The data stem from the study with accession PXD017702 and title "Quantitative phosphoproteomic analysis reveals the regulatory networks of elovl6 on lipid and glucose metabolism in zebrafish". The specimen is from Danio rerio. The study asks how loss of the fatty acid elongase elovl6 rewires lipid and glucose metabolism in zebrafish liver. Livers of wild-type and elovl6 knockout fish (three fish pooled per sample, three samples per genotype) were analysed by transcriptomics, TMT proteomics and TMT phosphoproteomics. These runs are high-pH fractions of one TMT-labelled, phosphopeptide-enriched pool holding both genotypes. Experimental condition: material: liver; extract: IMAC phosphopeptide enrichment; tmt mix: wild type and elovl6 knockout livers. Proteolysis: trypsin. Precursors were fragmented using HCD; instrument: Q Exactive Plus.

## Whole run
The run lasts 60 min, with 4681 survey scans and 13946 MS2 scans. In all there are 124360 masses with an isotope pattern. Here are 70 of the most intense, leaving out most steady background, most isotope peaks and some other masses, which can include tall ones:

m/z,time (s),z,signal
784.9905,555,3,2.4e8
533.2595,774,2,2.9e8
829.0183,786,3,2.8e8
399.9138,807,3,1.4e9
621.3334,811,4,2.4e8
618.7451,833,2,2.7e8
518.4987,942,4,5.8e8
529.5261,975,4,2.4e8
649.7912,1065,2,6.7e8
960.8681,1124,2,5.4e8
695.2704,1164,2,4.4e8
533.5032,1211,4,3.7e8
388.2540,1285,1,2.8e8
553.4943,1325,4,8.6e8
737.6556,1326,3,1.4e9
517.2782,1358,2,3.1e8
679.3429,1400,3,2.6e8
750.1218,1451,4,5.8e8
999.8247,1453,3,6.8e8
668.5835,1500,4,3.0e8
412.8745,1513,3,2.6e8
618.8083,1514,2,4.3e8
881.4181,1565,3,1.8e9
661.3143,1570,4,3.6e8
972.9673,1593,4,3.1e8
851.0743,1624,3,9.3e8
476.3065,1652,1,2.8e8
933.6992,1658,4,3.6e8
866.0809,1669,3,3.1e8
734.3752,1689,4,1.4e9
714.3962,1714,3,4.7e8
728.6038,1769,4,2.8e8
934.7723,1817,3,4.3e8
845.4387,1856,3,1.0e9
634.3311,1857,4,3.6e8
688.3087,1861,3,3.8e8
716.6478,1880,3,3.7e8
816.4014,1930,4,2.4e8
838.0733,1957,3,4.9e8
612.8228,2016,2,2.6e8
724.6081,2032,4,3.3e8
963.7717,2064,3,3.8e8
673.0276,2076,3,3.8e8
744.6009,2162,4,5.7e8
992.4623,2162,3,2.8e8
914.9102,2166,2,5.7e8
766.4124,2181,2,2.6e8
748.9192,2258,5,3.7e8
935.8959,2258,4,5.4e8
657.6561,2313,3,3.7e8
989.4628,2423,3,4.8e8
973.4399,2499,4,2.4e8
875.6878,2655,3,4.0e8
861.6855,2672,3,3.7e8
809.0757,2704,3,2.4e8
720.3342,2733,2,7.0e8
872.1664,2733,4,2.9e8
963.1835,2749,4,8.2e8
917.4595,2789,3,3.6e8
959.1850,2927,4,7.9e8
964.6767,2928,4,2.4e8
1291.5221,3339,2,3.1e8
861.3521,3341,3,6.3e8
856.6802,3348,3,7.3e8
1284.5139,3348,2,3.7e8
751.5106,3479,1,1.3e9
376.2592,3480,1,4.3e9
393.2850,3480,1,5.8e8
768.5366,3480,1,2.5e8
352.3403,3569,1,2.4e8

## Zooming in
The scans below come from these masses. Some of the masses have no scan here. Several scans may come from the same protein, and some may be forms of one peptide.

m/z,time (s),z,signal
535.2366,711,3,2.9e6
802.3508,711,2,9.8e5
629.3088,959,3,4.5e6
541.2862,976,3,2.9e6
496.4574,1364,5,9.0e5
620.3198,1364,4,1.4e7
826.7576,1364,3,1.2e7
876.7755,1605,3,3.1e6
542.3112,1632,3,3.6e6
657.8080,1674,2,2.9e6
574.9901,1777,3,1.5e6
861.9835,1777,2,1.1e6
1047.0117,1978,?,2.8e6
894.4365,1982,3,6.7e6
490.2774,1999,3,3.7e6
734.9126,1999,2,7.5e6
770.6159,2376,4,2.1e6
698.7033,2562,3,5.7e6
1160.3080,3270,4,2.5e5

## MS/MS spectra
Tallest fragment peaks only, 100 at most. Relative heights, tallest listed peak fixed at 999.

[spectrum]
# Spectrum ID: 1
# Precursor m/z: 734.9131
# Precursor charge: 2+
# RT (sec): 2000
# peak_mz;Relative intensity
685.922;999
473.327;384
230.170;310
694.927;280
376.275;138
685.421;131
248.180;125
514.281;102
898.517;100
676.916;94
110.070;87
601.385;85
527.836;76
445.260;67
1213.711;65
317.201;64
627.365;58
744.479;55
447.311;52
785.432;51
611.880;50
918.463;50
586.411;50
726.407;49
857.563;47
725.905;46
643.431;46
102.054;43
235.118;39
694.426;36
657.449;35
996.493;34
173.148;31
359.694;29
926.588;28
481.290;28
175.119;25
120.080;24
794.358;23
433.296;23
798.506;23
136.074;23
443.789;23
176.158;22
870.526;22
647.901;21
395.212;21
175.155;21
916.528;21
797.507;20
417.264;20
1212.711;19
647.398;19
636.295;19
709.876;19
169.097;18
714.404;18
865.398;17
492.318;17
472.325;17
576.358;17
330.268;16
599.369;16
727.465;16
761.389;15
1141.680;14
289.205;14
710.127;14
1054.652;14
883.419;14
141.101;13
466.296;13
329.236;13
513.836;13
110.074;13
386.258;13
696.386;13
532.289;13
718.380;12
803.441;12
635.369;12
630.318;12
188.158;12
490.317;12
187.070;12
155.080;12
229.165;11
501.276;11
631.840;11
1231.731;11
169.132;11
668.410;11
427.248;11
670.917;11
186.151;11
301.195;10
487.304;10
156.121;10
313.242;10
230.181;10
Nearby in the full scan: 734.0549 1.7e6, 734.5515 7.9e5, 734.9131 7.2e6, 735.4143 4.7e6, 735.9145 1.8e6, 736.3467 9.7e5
Suggested sequence: (+229.16)-SQS(+79.97)LSALPK(+229.16) - 99%
Source protein: Protein capicua homolog (cicb, A0A8M2BKS3)
Labelled peaks: 230.170 is tag ion | 289.205 is a1 | 317.201 is b1 | 376.275 is y1 | 417.264 is a2 | 427.248 is b2-H2O | 445.260 is b2 | 473.327 is y2 | 514.281 is b3-H3PO4 | 586.411 is y3 | 627.365 is b4-H3PO4 | 657.449 is y4 | 685.922 is parent-H3PO4++ | 725.905 is parent-H2O++ | 726.407 is parent-H2O++ M+1 | 744.479 is y5 | 785.432 is b6-H3PO4 | 794.358 is b5-H2O | 857.563 is y6 | 865.398 is b6-H2O | 898.517 is b7-H3PO4 | 926.588 is y7-H3PO4 | 996.493 is b7 | 1054.652 is y8-H3PO4

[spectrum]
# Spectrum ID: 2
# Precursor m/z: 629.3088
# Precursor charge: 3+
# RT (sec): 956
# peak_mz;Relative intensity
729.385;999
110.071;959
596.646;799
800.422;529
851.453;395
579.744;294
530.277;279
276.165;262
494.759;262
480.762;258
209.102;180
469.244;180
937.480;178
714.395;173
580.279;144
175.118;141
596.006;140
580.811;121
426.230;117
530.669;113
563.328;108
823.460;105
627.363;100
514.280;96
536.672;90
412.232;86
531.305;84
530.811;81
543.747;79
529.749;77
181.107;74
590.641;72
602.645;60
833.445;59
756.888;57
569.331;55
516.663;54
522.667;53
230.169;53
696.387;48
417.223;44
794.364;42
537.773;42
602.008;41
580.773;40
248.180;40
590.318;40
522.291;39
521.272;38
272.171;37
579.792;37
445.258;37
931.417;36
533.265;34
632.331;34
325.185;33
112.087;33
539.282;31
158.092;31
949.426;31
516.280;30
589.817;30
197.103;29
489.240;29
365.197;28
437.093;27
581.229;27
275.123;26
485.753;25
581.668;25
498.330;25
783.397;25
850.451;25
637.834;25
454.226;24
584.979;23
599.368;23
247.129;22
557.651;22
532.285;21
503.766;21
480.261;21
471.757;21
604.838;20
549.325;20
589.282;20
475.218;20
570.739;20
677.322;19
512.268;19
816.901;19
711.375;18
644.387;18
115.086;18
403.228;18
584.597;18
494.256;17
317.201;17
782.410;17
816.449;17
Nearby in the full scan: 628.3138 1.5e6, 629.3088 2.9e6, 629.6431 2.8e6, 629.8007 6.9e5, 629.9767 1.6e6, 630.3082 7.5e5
Suggested sequence: (+229.16)-SQS(+79.97)LSHHAPVQETR - 95%
Source protein: Cordon-bleu protein-like 1b (cobll1b, A0A8M6Z2T6)
Labelled peaks: 110.071 is H immonium | 112.087 is R-NH3 immonium | 158.092 is y1-NH3 | 175.118 is y1 | 181.107 is internal HA-CO | 209.102 is internal HA | 230.169 is tag ion | 247.129 is internal HH-CO | 275.123 is internal HH | 276.165 is y2 | 317.201 is b1 | 325.185 is internal PVQ | 365.197 is y6++ | 426.230 is b6-H3PO4++ | 445.258 is b2 | 454.226 is internal PVQE | 469.244 is y8++ | 475.218 is b6++ | 494.759 is b7-H3PO4++ | 514.280 is b3-H3PO4 | 530.277 is b8-H3PO4++ | 533.265 is y4 | 537.773 is y9++ | 543.747 is b7++ | 596.646 is parent-H3PO4+++ | 627.363 is b4-H3PO4 | 632.331 is y5 | 637.834 is y11++ | 677.322 is b10++ | 711.375 is y6-H2O | 714.395 is b5-H3PO4 | 729.385 is y6 | 756.888 is b12-H3PO4++ | 782.410 is y7-H2O | 783.397 is y7-NH3 | 794.364 is b5-H2O | 800.422 is y7 | 851.453 is b6-H3PO4 | 931.417 is b6-H2O | 937.480 is y8 | 949.426 is b6

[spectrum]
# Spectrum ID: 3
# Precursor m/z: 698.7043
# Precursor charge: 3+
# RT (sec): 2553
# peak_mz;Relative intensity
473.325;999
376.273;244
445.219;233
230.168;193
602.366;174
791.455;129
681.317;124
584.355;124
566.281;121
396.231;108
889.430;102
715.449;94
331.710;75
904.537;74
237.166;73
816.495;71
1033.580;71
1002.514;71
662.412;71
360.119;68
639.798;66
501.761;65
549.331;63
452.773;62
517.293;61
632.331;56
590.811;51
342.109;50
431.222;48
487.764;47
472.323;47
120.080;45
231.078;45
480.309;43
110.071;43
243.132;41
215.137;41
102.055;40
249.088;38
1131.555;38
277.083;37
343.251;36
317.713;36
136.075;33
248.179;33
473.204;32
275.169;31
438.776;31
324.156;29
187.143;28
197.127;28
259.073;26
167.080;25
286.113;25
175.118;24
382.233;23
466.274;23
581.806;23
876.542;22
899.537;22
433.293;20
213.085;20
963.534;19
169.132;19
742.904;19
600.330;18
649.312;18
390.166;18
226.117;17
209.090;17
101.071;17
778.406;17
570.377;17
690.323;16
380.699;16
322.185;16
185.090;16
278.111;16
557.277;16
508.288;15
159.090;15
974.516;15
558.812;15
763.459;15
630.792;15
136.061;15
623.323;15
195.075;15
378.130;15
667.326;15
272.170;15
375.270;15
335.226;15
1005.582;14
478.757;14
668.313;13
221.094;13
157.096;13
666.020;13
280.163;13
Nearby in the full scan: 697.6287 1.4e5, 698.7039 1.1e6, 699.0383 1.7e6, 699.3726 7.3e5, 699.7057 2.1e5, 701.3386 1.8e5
Suggested sequence: (+229.16)-LHS(+79.97)LEIEM(+15.99)TLEPK(+229.16) - 99%
Source protein: Cordon-bleu protein-like 1b (cobll1b, A0A8M6Z2T6)
Labelled peaks: 102.055 is E immonium | 110.071 is H immonium | 187.143 is internal TL-CO | 197.127 is internal TL-H2O | 215.137 is internal TL | 221.094 is internal M(+15.99)T-CO | 230.168 is tag ion | 231.078 is internal M(+15.99)T-H2O | 237.166 is y2++ | 243.132 is internal LE | 249.088 is internal M(+15.99)T | 259.073 is internal EM(+15.99)-H2O | 275.169 is b3-H3PO4++ | 277.083 is internal EM(+15.99) | 324.156 is b3++ | 331.710 is b4-H3PO4++ | 343.251 is b1 | 360.119 is internal EM(+15.99)T-H2O | 376.273 is y1 | 378.130 is internal EM(+15.99)T | 380.699 is b4++ | 390.166 is internal IEM(+15.99) | 396.231 is b5-H3PO4++ | 445.219 is b5++ | 452.773 is b6-H3PO4++ | 473.325 is y2 | 480.309 is b2 | 501.761 is b6++ | 517.293 is b7-H3PO4++ | 549.331 is b3-H3PO4 | 557.277 is b7-H2O++ | 566.281 is b7++ | 584.355 is y3-H2O | 590.811 is b8-H3PO4++ | 602.366 is y3 | 630.792 is b8-H2O++ | 639.798 is b8++ | 662.412 is b4-H3PO4 | 681.317 is b9-H2O++ | 690.323 is b9++ | 715.449 is y4 | 791.455 is b5-H3PO4 | 816.495 is y5 | 889.430 is b5 | 899.537 is y6-CH4SO | 904.537 is b6-H3PO4 | 963.534 is y6 | 974.516 is a6 | 1002.514 is b6 | 1033.580 is b7-H3PO4 | 1131.555 is b7

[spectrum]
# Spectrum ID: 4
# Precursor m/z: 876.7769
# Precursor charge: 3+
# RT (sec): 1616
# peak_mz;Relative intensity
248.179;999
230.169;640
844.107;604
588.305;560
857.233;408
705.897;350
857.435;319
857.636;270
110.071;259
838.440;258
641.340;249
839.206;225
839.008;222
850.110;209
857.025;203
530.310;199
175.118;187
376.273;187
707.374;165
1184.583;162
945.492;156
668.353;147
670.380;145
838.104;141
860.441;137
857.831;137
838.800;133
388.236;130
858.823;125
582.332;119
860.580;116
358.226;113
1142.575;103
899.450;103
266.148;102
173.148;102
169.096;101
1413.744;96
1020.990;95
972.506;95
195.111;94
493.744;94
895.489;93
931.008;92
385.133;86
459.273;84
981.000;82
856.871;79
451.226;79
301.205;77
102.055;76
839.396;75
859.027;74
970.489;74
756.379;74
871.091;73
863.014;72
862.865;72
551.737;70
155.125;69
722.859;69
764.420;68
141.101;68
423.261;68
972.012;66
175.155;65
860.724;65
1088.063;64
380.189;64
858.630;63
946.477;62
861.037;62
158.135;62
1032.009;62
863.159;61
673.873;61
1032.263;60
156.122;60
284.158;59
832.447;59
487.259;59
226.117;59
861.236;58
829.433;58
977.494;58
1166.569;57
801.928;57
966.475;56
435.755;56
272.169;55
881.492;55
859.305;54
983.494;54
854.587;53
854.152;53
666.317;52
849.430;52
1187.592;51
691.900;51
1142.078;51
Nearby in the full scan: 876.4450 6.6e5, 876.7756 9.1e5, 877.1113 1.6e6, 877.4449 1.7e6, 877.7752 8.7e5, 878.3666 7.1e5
Suggested sequence: no reliable match

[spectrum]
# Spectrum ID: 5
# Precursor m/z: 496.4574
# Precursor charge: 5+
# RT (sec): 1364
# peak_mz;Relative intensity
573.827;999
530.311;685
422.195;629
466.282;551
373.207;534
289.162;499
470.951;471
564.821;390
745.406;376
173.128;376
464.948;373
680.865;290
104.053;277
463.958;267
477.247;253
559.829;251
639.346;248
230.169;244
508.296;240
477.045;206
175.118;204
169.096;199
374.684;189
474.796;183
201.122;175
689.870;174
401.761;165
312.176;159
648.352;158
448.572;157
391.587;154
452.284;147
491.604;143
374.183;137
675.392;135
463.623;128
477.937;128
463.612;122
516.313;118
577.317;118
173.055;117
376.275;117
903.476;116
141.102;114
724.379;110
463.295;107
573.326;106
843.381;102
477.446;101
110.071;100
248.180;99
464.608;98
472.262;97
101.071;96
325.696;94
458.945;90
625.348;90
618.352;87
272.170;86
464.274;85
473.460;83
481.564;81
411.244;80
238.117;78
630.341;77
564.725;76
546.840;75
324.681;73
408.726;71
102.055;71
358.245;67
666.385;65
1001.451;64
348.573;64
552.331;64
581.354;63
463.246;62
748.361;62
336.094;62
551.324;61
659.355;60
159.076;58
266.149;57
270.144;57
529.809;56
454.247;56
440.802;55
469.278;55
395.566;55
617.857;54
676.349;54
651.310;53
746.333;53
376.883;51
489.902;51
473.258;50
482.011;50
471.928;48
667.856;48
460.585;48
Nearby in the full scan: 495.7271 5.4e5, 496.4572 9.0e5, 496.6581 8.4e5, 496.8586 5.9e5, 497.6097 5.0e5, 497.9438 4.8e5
Suggested sequence: (+229.16)-K(+229.16)QSEQSMTVSAPAS(+79.97)PVHR - 99%
Source protein: Cordon-bleu protein-like 1b (cobll1b, A0A8M6Z2T6)
Labelled peaks: 101.071 is Q immonium | 102.055 is E immonium | 104.053 is M immonium | 110.071 is H immonium | 141.102 is internal AP-CO | 159.076 is internal SA | 169.096 is internal AP | 173.128 is internal TV-CO | 175.118 is y1 | 201.122 is internal TV | 230.169 is tag ion | 289.162 is y5-H3PO4++ | 312.176 is y2 | 324.681 is y6-H3PO4++ | 336.094 is internal PAS(+79.97) | 358.245 is b2++ | 373.207 is y7-H3PO4++ | 401.761 is b3++ | 408.726 is y8-H3PO4++ | 411.244 is y3 | 422.195 is y7++ | 466.282 is b4++ | 508.296 is y4 | 530.311 is b5++ | 564.821 is b6-H2O++ | 573.827 is b6++ | 577.317 is y5-H3PO4 | 630.341 is b7-H2O++ | 639.346 is b7++ | 648.352 is y6-H3PO4 | 680.865 is b8-H2O++ | 689.870 is b8++ | 745.406 is y7-H3PO4 | 746.333 is y6 | 843.381 is y7 | 903.476 is y9-H3PO4 | 1001.451 is y9

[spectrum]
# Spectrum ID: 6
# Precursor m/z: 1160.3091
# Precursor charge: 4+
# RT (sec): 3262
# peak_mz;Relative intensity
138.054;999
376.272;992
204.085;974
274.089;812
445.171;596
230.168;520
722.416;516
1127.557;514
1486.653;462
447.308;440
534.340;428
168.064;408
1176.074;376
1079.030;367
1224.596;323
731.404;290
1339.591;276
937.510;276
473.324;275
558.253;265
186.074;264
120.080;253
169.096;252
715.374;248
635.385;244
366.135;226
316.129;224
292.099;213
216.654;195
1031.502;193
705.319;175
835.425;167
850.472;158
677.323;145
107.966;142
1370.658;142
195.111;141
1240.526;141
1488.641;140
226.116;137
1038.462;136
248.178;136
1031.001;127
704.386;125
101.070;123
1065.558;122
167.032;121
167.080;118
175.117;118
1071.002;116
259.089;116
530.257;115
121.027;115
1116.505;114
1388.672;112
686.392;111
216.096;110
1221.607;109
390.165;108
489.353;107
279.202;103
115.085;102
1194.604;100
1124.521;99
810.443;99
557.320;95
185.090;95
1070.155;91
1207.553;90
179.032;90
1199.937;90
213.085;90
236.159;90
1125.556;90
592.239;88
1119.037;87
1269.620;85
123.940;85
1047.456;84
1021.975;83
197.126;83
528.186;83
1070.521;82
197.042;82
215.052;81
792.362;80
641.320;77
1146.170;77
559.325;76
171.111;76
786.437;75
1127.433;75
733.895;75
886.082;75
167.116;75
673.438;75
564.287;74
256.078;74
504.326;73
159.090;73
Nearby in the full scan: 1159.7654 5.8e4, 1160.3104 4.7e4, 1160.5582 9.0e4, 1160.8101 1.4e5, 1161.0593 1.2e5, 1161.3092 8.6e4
Suggested sequence: (+229.16)-ESLSS(+79.97)PQSDVFPAM(+15.99)EIFPPPPPPVQWEEEQSQSTSAK(+229.16) - 70%; alternatively (+229.16)-ESLS(+79.97)SPQSDVFPAM(+15.99)EIFPPPPPPVQWEEEQSQSTSAK(+229.16) - 30%
These differ only in where the modification sits.
Source protein: Cordon-bleu protein-like 1b (cobll1b, A0A8M6Z2T6)
Labelled peaks (top candidate): 101.070 is Q immonium | 120.080 is F immonium | 159.090 is W immonium | 230.168 is tag ion | 316.129 is internal PAM(+15.99) | 376.272 is y1 | 390.165 is internal M(+15.99)EI | 445.171 is internal WEE | 447.308 is y2 | 534.340 is y3 | 558.253 is internal PAM(+15.99)EI | 559.325 is b3 | 635.385 is y4 | 705.319 is internal PAM(+15.99)EIF | 715.374 is b5-H3PO4 | 722.416 is y5 | 850.472 is y6 | 937.510 is y7 | 1021.975 is y16-NH3++ | 1038.462 is b7 | 1065.558 is y8 | 1070.521 is y17-NH3++ | 1079.030 is y17++ | 1119.037 is y18-NH3++ | 1127.557 is y18++ | 1176.074 is y19++ | 1194.604 is y9 | 1224.596 is y20++ | 1240.526 is b9 | 1339.591 is b10 | 1388.672 is b11-H3PO4 | 1486.653 is b11

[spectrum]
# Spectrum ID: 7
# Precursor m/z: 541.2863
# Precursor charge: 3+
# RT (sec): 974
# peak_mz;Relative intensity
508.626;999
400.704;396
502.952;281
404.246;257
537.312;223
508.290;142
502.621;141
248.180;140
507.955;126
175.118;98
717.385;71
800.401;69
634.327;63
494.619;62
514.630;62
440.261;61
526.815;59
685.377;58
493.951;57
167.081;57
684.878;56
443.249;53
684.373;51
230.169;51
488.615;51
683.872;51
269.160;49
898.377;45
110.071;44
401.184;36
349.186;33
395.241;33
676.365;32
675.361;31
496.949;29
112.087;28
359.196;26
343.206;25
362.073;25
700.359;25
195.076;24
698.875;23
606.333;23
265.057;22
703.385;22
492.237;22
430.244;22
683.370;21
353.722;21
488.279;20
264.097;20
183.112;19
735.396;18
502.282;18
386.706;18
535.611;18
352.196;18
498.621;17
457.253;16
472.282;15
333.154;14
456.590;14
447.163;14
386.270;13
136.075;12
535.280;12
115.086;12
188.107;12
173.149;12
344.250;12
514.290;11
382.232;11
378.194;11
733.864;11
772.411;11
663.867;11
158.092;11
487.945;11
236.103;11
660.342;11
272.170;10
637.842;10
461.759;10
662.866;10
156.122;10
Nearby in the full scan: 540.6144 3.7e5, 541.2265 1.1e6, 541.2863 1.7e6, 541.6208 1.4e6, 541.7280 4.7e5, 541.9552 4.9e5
Suggested sequence: (+229.16)-RFS(+79.97)DTSSK(+229.16)R - 50%
Source protein: Protein capicua homolog (cicb, A0A8M2BKS3), if the peptide is right
Labelled peaks: 112.087 is R-NH3 immonium | 158.092 is y1-NH3 | 175.118 is y1 | 230.169 is tag ion | 353.722 is y4++ | 359.196 is b4-H3PO4++ | 386.270 is b1 | 395.241 is y5-H2O++ | 404.246 is y5++ | 461.759 is y6++ | 508.626 is parent-H3PO4+++ | 535.280 is parent-H2O+++ | 535.611 is parent-NH3+++ | 717.385 is b4-H3PO4

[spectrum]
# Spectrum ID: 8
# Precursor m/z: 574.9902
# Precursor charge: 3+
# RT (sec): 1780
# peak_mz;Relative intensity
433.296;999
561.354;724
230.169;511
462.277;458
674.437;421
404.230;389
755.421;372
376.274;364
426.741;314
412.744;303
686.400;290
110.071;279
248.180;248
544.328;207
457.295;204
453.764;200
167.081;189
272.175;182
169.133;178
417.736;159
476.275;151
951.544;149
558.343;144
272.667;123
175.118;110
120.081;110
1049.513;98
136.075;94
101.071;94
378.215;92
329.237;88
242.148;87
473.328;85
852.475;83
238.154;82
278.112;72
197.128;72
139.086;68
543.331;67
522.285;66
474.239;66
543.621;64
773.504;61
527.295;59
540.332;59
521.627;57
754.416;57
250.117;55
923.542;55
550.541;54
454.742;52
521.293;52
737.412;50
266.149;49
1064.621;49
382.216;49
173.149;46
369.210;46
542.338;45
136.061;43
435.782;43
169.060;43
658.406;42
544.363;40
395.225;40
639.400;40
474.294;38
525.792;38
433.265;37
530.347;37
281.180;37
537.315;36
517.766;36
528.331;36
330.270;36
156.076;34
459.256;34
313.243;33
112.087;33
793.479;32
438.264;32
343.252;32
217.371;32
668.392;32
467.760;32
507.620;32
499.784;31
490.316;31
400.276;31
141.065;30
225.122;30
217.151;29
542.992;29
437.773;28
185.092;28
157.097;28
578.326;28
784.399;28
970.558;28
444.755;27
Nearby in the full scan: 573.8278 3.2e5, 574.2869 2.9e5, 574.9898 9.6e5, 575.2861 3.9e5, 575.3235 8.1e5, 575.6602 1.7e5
Suggested sequence: (+229.16)-VQTQS(+79.97)PVLQGK(+229.16) - 99%
Source protein: Protein capicua homolog (cicb, A0A8M2BKS3)
Labelled peaks: 101.071 is Q immonium | 169.133 is internal PV-CO | 197.128 is internal PV | 217.151 is y2++ | 230.169 is tag ion | 242.148 is internal LQ | 272.667 is y3-NH3++ | 281.180 is y3++ | 329.237 is b1 | 376.274 is y1 | 433.296 is y2 | 435.782 is y6++ | 457.295 is b2 | 530.347 is a3 | 540.332 is b3-H2O | 544.328 is y3-NH3 | 558.343 is b3 | 561.354 is y3 | 658.406 is a4 | 668.392 is b4-H2O | 674.437 is y4 | 686.400 is b4 | 755.421 is b5-H3PO4 | 773.504 is y5 | 852.475 is b6-H3PO4 | 951.544 is b7-H3PO4 | 1049.513 is b7 | 1064.621 is b8-H3PO4

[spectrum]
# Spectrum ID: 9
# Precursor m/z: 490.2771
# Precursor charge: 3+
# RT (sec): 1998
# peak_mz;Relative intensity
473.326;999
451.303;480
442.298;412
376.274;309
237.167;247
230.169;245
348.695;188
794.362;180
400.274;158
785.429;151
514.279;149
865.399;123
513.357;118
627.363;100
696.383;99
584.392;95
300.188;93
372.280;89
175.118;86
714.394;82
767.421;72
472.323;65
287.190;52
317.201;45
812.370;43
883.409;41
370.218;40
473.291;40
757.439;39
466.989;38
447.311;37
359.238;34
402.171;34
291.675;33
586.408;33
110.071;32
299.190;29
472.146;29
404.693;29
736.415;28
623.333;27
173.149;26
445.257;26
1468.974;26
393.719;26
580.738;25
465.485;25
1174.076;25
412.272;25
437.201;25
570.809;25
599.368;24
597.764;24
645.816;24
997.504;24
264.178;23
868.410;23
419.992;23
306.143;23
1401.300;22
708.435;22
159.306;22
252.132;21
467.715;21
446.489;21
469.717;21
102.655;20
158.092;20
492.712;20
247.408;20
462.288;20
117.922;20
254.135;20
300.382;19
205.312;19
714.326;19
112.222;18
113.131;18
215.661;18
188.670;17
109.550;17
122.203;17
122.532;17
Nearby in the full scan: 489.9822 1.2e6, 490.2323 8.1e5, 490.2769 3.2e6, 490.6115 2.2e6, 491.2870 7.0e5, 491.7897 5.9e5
The same neutral mass as scan 1, at another charge and at about the same time. Recurring here: that scan's b1, b2, y1, y2 and y3.
Suggested sequence: (+229.16)-SQS(+79.97)LSALPK(+229.16) - 99%
Source protein: Protein capicua homolog (cicb, A0A8M2BKS3)
Labelled peaks: 230.169 is tag ion | 237.167 is y2++ | 317.201 is b1 | 376.274 is y1 | 445.257 is b2 | 473.326 is y2 | 514.279 is b3-H3PO4 | 586.408 is y3 | 627.363 is b4-H3PO4 | 714.394 is b5-H3PO4 | 785.429 is b6-H3PO4 | 794.362 is b5-H2O | 812.370 is b5 | 865.399 is b6-H2O | 883.409 is b6

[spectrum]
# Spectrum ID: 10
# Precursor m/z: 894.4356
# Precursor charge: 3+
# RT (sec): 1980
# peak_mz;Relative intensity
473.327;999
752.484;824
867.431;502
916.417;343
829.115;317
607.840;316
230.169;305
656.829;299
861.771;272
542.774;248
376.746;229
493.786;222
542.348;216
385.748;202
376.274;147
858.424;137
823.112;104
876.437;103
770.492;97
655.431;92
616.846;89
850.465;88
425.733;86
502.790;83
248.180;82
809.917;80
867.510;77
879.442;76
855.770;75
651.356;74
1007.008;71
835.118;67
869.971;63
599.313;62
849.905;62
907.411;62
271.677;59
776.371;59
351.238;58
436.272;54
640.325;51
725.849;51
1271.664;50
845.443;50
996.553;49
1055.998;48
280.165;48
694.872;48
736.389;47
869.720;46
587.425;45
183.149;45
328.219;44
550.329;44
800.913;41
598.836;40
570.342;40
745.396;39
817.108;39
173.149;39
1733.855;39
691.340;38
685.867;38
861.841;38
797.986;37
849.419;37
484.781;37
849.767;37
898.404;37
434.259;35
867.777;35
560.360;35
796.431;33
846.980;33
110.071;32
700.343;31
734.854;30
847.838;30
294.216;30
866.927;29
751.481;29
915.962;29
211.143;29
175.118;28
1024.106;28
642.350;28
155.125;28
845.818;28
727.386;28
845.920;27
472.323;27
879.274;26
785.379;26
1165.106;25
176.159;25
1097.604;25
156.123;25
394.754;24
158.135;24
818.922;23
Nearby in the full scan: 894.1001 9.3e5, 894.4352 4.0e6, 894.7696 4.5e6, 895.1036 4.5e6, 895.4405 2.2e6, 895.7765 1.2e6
Suggested sequence: (+229.16)-K(+229.16)NS(+79.97)TDLDSSTEDPIS(+79.97)PK(+229.16) - 90%; alternatively (+229.16)-K(+229.16)NST(+79.97)DLDSSTEDPIS(+79.97)PK(+229.16) - 5%
These differ only in where the modification sits.
Source protein: Protein capicua homolog (cicb, A0A8M2BKS3)
Labelled peaks (top candidate): 183.149 is internal PI-CO | 211.143 is internal PI | 230.169 is tag ion | 271.677 is y3-H3PO4++ | 294.216 is b1++ | 328.219 is y4-H3PO4++ | 351.238 is b2++ | 376.274 is y1 | 376.746 is y5-H3PO4++ | 385.748 is b3-H3PO4++ | 425.733 is y5++ | 434.259 is y6-H3PO4++ | 436.272 is b4-H3PO4++ | 473.327 is y2 | 493.786 is b5-H3PO4++ | 542.348 is y3-H3PO4 | 542.774 is b5++ | 550.329 is b6-H3PO4++ | 587.425 is b1 | 599.313 is b6++ | 607.840 is b7-H3PO4++ | 640.325 is y3 | 651.356 is b8-H3PO4++ | 655.431 is y4-H3PO4 | 656.829 is b7++ | 691.340 is b8-H2O++ | 694.872 is b9-H3PO4++ | 700.343 is b8++ | 734.854 is b9-H2O++ | 745.396 is b10-H3PO4++ | 752.484 is y5-H3PO4 | 770.492 is b3-H3PO4 | 785.379 is b10-H2O++ | 809.917 is b11-H3PO4++ | 849.905 is b11-H2O++ | 850.465 is y5 | 858.424 is y14-H3PO4++ | 861.771 is parent-H3PO4+++ | 867.431 is b12-H3PO4++ | 867.510 is y6-H3PO4 | 898.404 is y14-H2O++ | 907.411 is y14++ | 915.962 is b13-H3PO4++ | 916.417 is b12++ | 996.553 is y7-H3PO4 | 1055.998 is b15-H3PO4++ | 1097.604 is y8-H3PO4 | 1271.664 is y10-H3PO4 | 1733.855 is b12-H3PO4

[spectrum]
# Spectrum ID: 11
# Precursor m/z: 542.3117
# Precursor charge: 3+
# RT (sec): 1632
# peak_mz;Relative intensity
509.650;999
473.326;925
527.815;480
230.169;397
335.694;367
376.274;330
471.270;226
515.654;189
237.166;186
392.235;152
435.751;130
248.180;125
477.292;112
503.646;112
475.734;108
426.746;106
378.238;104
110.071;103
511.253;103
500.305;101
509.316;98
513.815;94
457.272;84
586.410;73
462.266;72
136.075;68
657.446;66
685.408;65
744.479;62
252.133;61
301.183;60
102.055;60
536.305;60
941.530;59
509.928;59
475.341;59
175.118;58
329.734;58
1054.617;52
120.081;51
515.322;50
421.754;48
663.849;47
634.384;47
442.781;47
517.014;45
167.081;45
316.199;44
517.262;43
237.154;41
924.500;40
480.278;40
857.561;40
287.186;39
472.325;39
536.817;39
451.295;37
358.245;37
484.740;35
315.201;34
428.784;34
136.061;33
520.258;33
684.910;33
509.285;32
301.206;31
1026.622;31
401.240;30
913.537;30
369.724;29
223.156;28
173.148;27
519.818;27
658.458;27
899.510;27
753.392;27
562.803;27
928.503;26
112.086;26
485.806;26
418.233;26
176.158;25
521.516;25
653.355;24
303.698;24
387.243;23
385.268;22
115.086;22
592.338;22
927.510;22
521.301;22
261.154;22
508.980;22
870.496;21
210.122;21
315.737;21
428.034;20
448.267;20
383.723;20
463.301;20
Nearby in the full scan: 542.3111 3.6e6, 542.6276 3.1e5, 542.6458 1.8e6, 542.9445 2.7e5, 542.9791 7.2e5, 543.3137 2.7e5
Compared with scan 1, the neutral mass is about 156.10 Da heavier. Recurring here: scan 1's y1, y2, y3, y4, y5 and y6.
Suggested sequence: (+229.16)-RSQS(+79.97)LSALPK(+229.16) - 98%
Source protein: Protein capicua homolog (cicb, A0A8M2BKS3)
Labelled peaks: 112.086 is R-NH3 immonium | 230.169 is tag ion | 237.154 is b2++ | 237.166 is y2++ | 301.183 is b3++ | 335.694 is b4-H3PO4++ | 376.274 is y1 | 392.235 is b5-H3PO4++ | 435.751 is b6-H3PO4++ | 471.270 is b7-H3PO4++ | 473.326 is y2 | 475.734 is b6-H2O++ | 484.740 is b6++ | 509.650 is parent-H3PO4+++ | 511.253 is b7-H2O++ | 520.258 is b7++ | 527.815 is b8-H3PO4++ | 536.305 is parent-H2O+++ | 586.410 is y3 | 657.446 is y4 | 744.479 is y5 | 857.561 is y6 | 870.496 is b6-H3PO4 | 941.530 is b7-H3PO4 | 1054.617 is b8-H3PO4

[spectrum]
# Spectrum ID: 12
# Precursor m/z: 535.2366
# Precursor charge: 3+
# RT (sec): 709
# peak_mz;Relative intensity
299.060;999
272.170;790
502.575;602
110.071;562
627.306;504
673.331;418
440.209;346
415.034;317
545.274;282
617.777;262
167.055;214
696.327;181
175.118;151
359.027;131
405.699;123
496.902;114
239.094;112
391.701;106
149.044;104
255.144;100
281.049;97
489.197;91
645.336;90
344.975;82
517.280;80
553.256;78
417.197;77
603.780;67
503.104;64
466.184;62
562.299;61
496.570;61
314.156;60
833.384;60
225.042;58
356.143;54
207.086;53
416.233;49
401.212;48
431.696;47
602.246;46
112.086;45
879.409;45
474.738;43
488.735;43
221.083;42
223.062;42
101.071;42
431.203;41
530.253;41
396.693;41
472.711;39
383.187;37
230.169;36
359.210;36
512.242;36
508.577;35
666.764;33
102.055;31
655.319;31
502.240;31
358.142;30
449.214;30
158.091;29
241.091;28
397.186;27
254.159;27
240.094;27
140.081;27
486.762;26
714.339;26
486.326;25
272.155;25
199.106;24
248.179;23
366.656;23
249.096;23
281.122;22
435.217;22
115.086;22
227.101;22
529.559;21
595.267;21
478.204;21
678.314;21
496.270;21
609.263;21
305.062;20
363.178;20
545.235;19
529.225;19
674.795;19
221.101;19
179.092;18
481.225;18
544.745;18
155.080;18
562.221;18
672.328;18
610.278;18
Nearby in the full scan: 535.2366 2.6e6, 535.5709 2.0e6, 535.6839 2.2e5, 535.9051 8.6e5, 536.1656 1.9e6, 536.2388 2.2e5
Suggested sequence: (+229.16)-EGEQHS(+79.97)PEEPR - 99%
Source protein: Protein capicua homolog (cicb, A0A8M2BKS3)
Labelled peaks: 101.071 is Q immonium | 102.055 is E immonium | 110.071 is H immonium | 112.086 is R-NH3 immonium | 158.091 is y1-NH3 | 175.118 is y1 | 199.106 is internal PE-CO | 227.101 is internal PE | 230.169 is tag ion | 254.159 is y2-H2O | 255.144 is y2-NH3 | 272.170 is y2 | 305.062 is internal HS(+79.97) | 314.156 is y5++ | 356.143 is internal PEE | 359.210 is b1 | 396.693 is b5-H2O++ | 397.186 is b5-NH3++ | 401.212 is y3 | 405.699 is b5++ | 416.233 is b2 | 417.197 is y7-H3PO4++ | 440.209 is b6-H3PO4++ | 466.184 is y7++ | 481.225 is y8-H3PO4++ | 488.735 is b7-H3PO4++ | 489.197 is b6++ | 502.575 is parent-H3PO4+++ | 512.242 is y4-H2O | 517.280 is a3 | 529.225 is parent-H2O+++ | 529.559 is parent-NH3+++ | 530.253 is y4 | 545.274 is b3 | 553.256 is b8-H3PO4++ | 602.246 is b8++ | 610.278 is y5-NH3 | 617.777 is b9-H3PO4++ | 627.306 is y5 | 645.336 is a4 | 655.319 is b4-H2O | 666.764 is b9++ | 673.331 is b4 | 696.327 is y6-H3PO4 | 833.384 is y7-H3PO4 | 879.409 is b6-H3PO4

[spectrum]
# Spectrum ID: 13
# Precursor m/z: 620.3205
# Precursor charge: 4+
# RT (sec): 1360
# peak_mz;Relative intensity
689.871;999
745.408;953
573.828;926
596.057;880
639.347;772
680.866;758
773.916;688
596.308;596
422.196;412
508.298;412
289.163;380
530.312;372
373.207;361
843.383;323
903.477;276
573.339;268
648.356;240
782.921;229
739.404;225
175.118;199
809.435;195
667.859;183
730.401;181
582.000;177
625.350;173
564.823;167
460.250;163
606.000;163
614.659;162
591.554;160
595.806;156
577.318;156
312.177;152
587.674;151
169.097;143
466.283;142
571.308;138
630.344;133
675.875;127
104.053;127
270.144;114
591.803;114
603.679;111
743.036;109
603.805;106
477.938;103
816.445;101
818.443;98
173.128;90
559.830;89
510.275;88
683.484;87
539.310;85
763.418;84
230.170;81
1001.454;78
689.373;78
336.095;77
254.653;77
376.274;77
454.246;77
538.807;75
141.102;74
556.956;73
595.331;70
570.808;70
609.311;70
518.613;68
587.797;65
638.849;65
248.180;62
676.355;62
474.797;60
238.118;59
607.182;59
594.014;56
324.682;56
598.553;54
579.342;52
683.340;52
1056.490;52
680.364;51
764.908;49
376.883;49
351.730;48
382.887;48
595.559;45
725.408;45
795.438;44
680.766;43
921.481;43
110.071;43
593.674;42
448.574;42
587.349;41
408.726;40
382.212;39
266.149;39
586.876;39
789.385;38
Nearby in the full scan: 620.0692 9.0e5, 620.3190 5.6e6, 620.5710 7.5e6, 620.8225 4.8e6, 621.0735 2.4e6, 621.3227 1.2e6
Same neutral mass as scan 5, at another charge and at about the same time. Recurring here: scan 5's b7++, b8++, y1, y2, y4, y7, y7++ and y9.
Suggested sequence: (+229.16)-K(+229.16)QSEQSMTVSAPAS(+79.97)PVHR - 99%
Source protein: Cordon-bleu protein-like 1b (cobll1b, A0A8M6Z2T6)
Labelled peaks: 104.053 is M immonium | 110.071 is H immonium | 141.102 is internal AP-CO | 169.097 is internal AP | 175.118 is y1 | 230.170 is tag ion | 254.653 is y4++ | 289.163 is y5-H3PO4++ | 312.177 is y2 | 324.682 is y6-H3PO4++ | 336.095 is internal PAS(+79.97) | 373.207 is y7-H3PO4++ | 408.726 is y8-H3PO4++ | 422.196 is y7++ | 466.283 is b4++ | 508.298 is y4 | 530.312 is b5++ | 564.823 is b6-H2O++ | 573.828 is b6++ | 577.318 is y5-H3PO4 | 630.344 is b7-H2O++ | 639.347 is b7++ | 648.356 is y6-H3PO4 | 680.866 is b8-H2O++ | 689.871 is b8++ | 730.401 is b9-H2O++ | 739.404 is b9++ | 745.408 is y7-H3PO4 | 773.916 is b10-H2O++ | 782.921 is b10++ | 809.435 is b11-H2O++ | 816.445 is y8-H3PO4 | 818.443 is b11++ | 843.383 is y7 | 903.477 is y9-H3PO4 | 1001.454 is y9

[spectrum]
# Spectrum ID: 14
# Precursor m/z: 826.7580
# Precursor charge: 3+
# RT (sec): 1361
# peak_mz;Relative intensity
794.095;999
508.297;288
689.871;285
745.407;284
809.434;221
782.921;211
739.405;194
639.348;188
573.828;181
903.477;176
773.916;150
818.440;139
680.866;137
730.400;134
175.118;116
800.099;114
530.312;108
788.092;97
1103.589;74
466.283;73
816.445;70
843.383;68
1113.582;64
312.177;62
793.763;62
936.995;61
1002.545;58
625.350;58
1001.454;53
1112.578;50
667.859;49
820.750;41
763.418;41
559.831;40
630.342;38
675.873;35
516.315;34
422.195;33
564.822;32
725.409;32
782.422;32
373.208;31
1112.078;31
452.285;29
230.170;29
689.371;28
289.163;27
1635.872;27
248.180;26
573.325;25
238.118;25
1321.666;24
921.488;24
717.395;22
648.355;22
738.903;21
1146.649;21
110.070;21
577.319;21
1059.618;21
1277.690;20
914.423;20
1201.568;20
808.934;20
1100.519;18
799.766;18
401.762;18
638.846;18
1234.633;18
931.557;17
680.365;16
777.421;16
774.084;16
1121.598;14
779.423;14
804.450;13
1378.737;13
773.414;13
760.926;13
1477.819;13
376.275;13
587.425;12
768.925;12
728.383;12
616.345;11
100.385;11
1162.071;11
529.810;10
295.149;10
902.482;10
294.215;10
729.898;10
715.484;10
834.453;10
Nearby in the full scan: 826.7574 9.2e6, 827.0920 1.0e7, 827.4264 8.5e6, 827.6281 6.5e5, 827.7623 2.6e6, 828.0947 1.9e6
Same neutral mass as scan 13, at another charge and at about the same time. Recurring here: scan 13's b10++, b11++, y1, y2, y4, y7, y7++ and y9.
Suggested sequence: (+229.16)-K(+229.16)QSEQSMTVSAPAS(+79.97)PVHR - 99%
Source protein: Cordon-bleu protein-like 1b (cobll1b, A0A8M6Z2T6)
Labelled peaks: 110.070 is H immonium | 175.118 is y1 | 230.170 is tag ion | 289.163 is y5-H3PO4++ | 294.215 is b1++ | 295.149 is y2-NH3 | 312.177 is y2 | 373.208 is y7-H3PO4++ | 401.762 is b3++ | 422.195 is y7++ | 466.283 is b4++ | 508.297 is y4 | 530.312 is b5++ | 564.822 is b6-H2O++ | 573.828 is b6++ | 577.319 is y5-H3PO4 | 587.425 is b1 | 630.342 is b7-H2O++ | 639.348 is b7++ | 648.355 is y6-H3PO4 | 680.866 is b8-H2O++ | 689.871 is b8++ | 715.484 is b2 | 730.400 is b9-H2O++ | 739.405 is b9++ | 745.407 is y7-H3PO4 | 773.916 is b10-H2O++ | 782.921 is b10++ | 794.095 is parent-H3PO4+++ | 809.434 is b11-H2O++ | 816.445 is y8-H3PO4 | 818.440 is b11++ | 820.750 is parent-H2O+++ | 843.383 is y7 | 902.482 is b13++ | 903.477 is y9-H3PO4 | 914.423 is y8 | 931.557 is b4 | 936.995 is b14-H3PO4++ | 1001.454 is y9 | 1002.545 is y10-H3PO4 | 1059.618 is b5 | 1100.519 is y10 | 1103.589 is y11-H3PO4 | 1146.649 is b6 | 1201.568 is y11 | 1234.633 is y12-H3PO4 | 1277.690 is b7 | 1321.666 is y13-H3PO4 | 1378.737 is b8 | 1635.872 is b11

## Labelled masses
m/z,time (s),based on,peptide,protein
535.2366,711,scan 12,(+229.16)-EGEQHS(+79.97)PEEPR,cicb
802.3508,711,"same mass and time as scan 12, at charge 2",(+229.16)-EGEQHS(+79.97)PEEPR,cicb
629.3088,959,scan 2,(+229.16)-SQS(+79.97)LSHHAPVQETR,cobll1b
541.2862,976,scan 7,(+229.16)-RFS(+79.97)DTSSK(+229.16)R (only a guess),"cicb, if the peptide is right"
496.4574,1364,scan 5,(+229.16)-K(+229.16)QSEQSMTVSAPAS(+79.97)PVHR,cobll1b
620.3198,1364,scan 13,(+229.16)-K(+229.16)QSEQSMTVSAPAS(+79.97)PVHR,cobll1b
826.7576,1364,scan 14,(+229.16)-K(+229.16)QSEQSMTVSAPAS(+79.97)PVHR,cobll1b
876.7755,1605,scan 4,unlabelled,-
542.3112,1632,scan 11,(+229.16)-RSQS(+79.97)LSALPK(+229.16),cicb
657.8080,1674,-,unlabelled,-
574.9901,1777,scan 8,(+229.16)-VQTQS(+79.97)PVLQGK(+229.16),cicb
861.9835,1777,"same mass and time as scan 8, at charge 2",(+229.16)-VQTQS(+79.97)PVLQGK(+229.16),cicb
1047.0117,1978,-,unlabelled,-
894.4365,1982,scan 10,(+229.16)-K(+229.16)NS(+79.97)TDLDSSTEDPIS(+79.97)PK(+229.16) (site uncertain),cicb
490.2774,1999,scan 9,(+229.16)-SQS(+79.97)LSALPK(+229.16),cicb
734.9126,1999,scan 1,(+229.16)-SQS(+79.97)LSALPK(+229.16),cicb
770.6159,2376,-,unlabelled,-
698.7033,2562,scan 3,(+229.16)-LHS(+79.97)LEIEM(+15.99)TLEPK(+229.16),cobll1b
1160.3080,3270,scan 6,(+229.16)-ESLSS(+79.97)PQSDVFPAM(+15.99)EIFPPPPPPVQWEEEQSQSTSAK(+229.16) (site uncertain),cobll1b

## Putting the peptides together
- Scans 1, 8, 9, 10, 11 and 12: 5 peptides of Protein capicua homolog (cicb, A0A8M2BKS3). These scans cover residues 1373-1382, 1917-1927, 2448-2464 and 2612-2622 of its 2632 residues. Scan 7 may belong here too.
- Scans 2, 3, 5, 6, 13 and 14: 4 peptides of Cordon-bleu protein-like 1b (cobll1b, A0A8M6Z2T6). These scans cover residues 292-309, 698-710, 899-935 and 1006-1019 of its 1089 residues.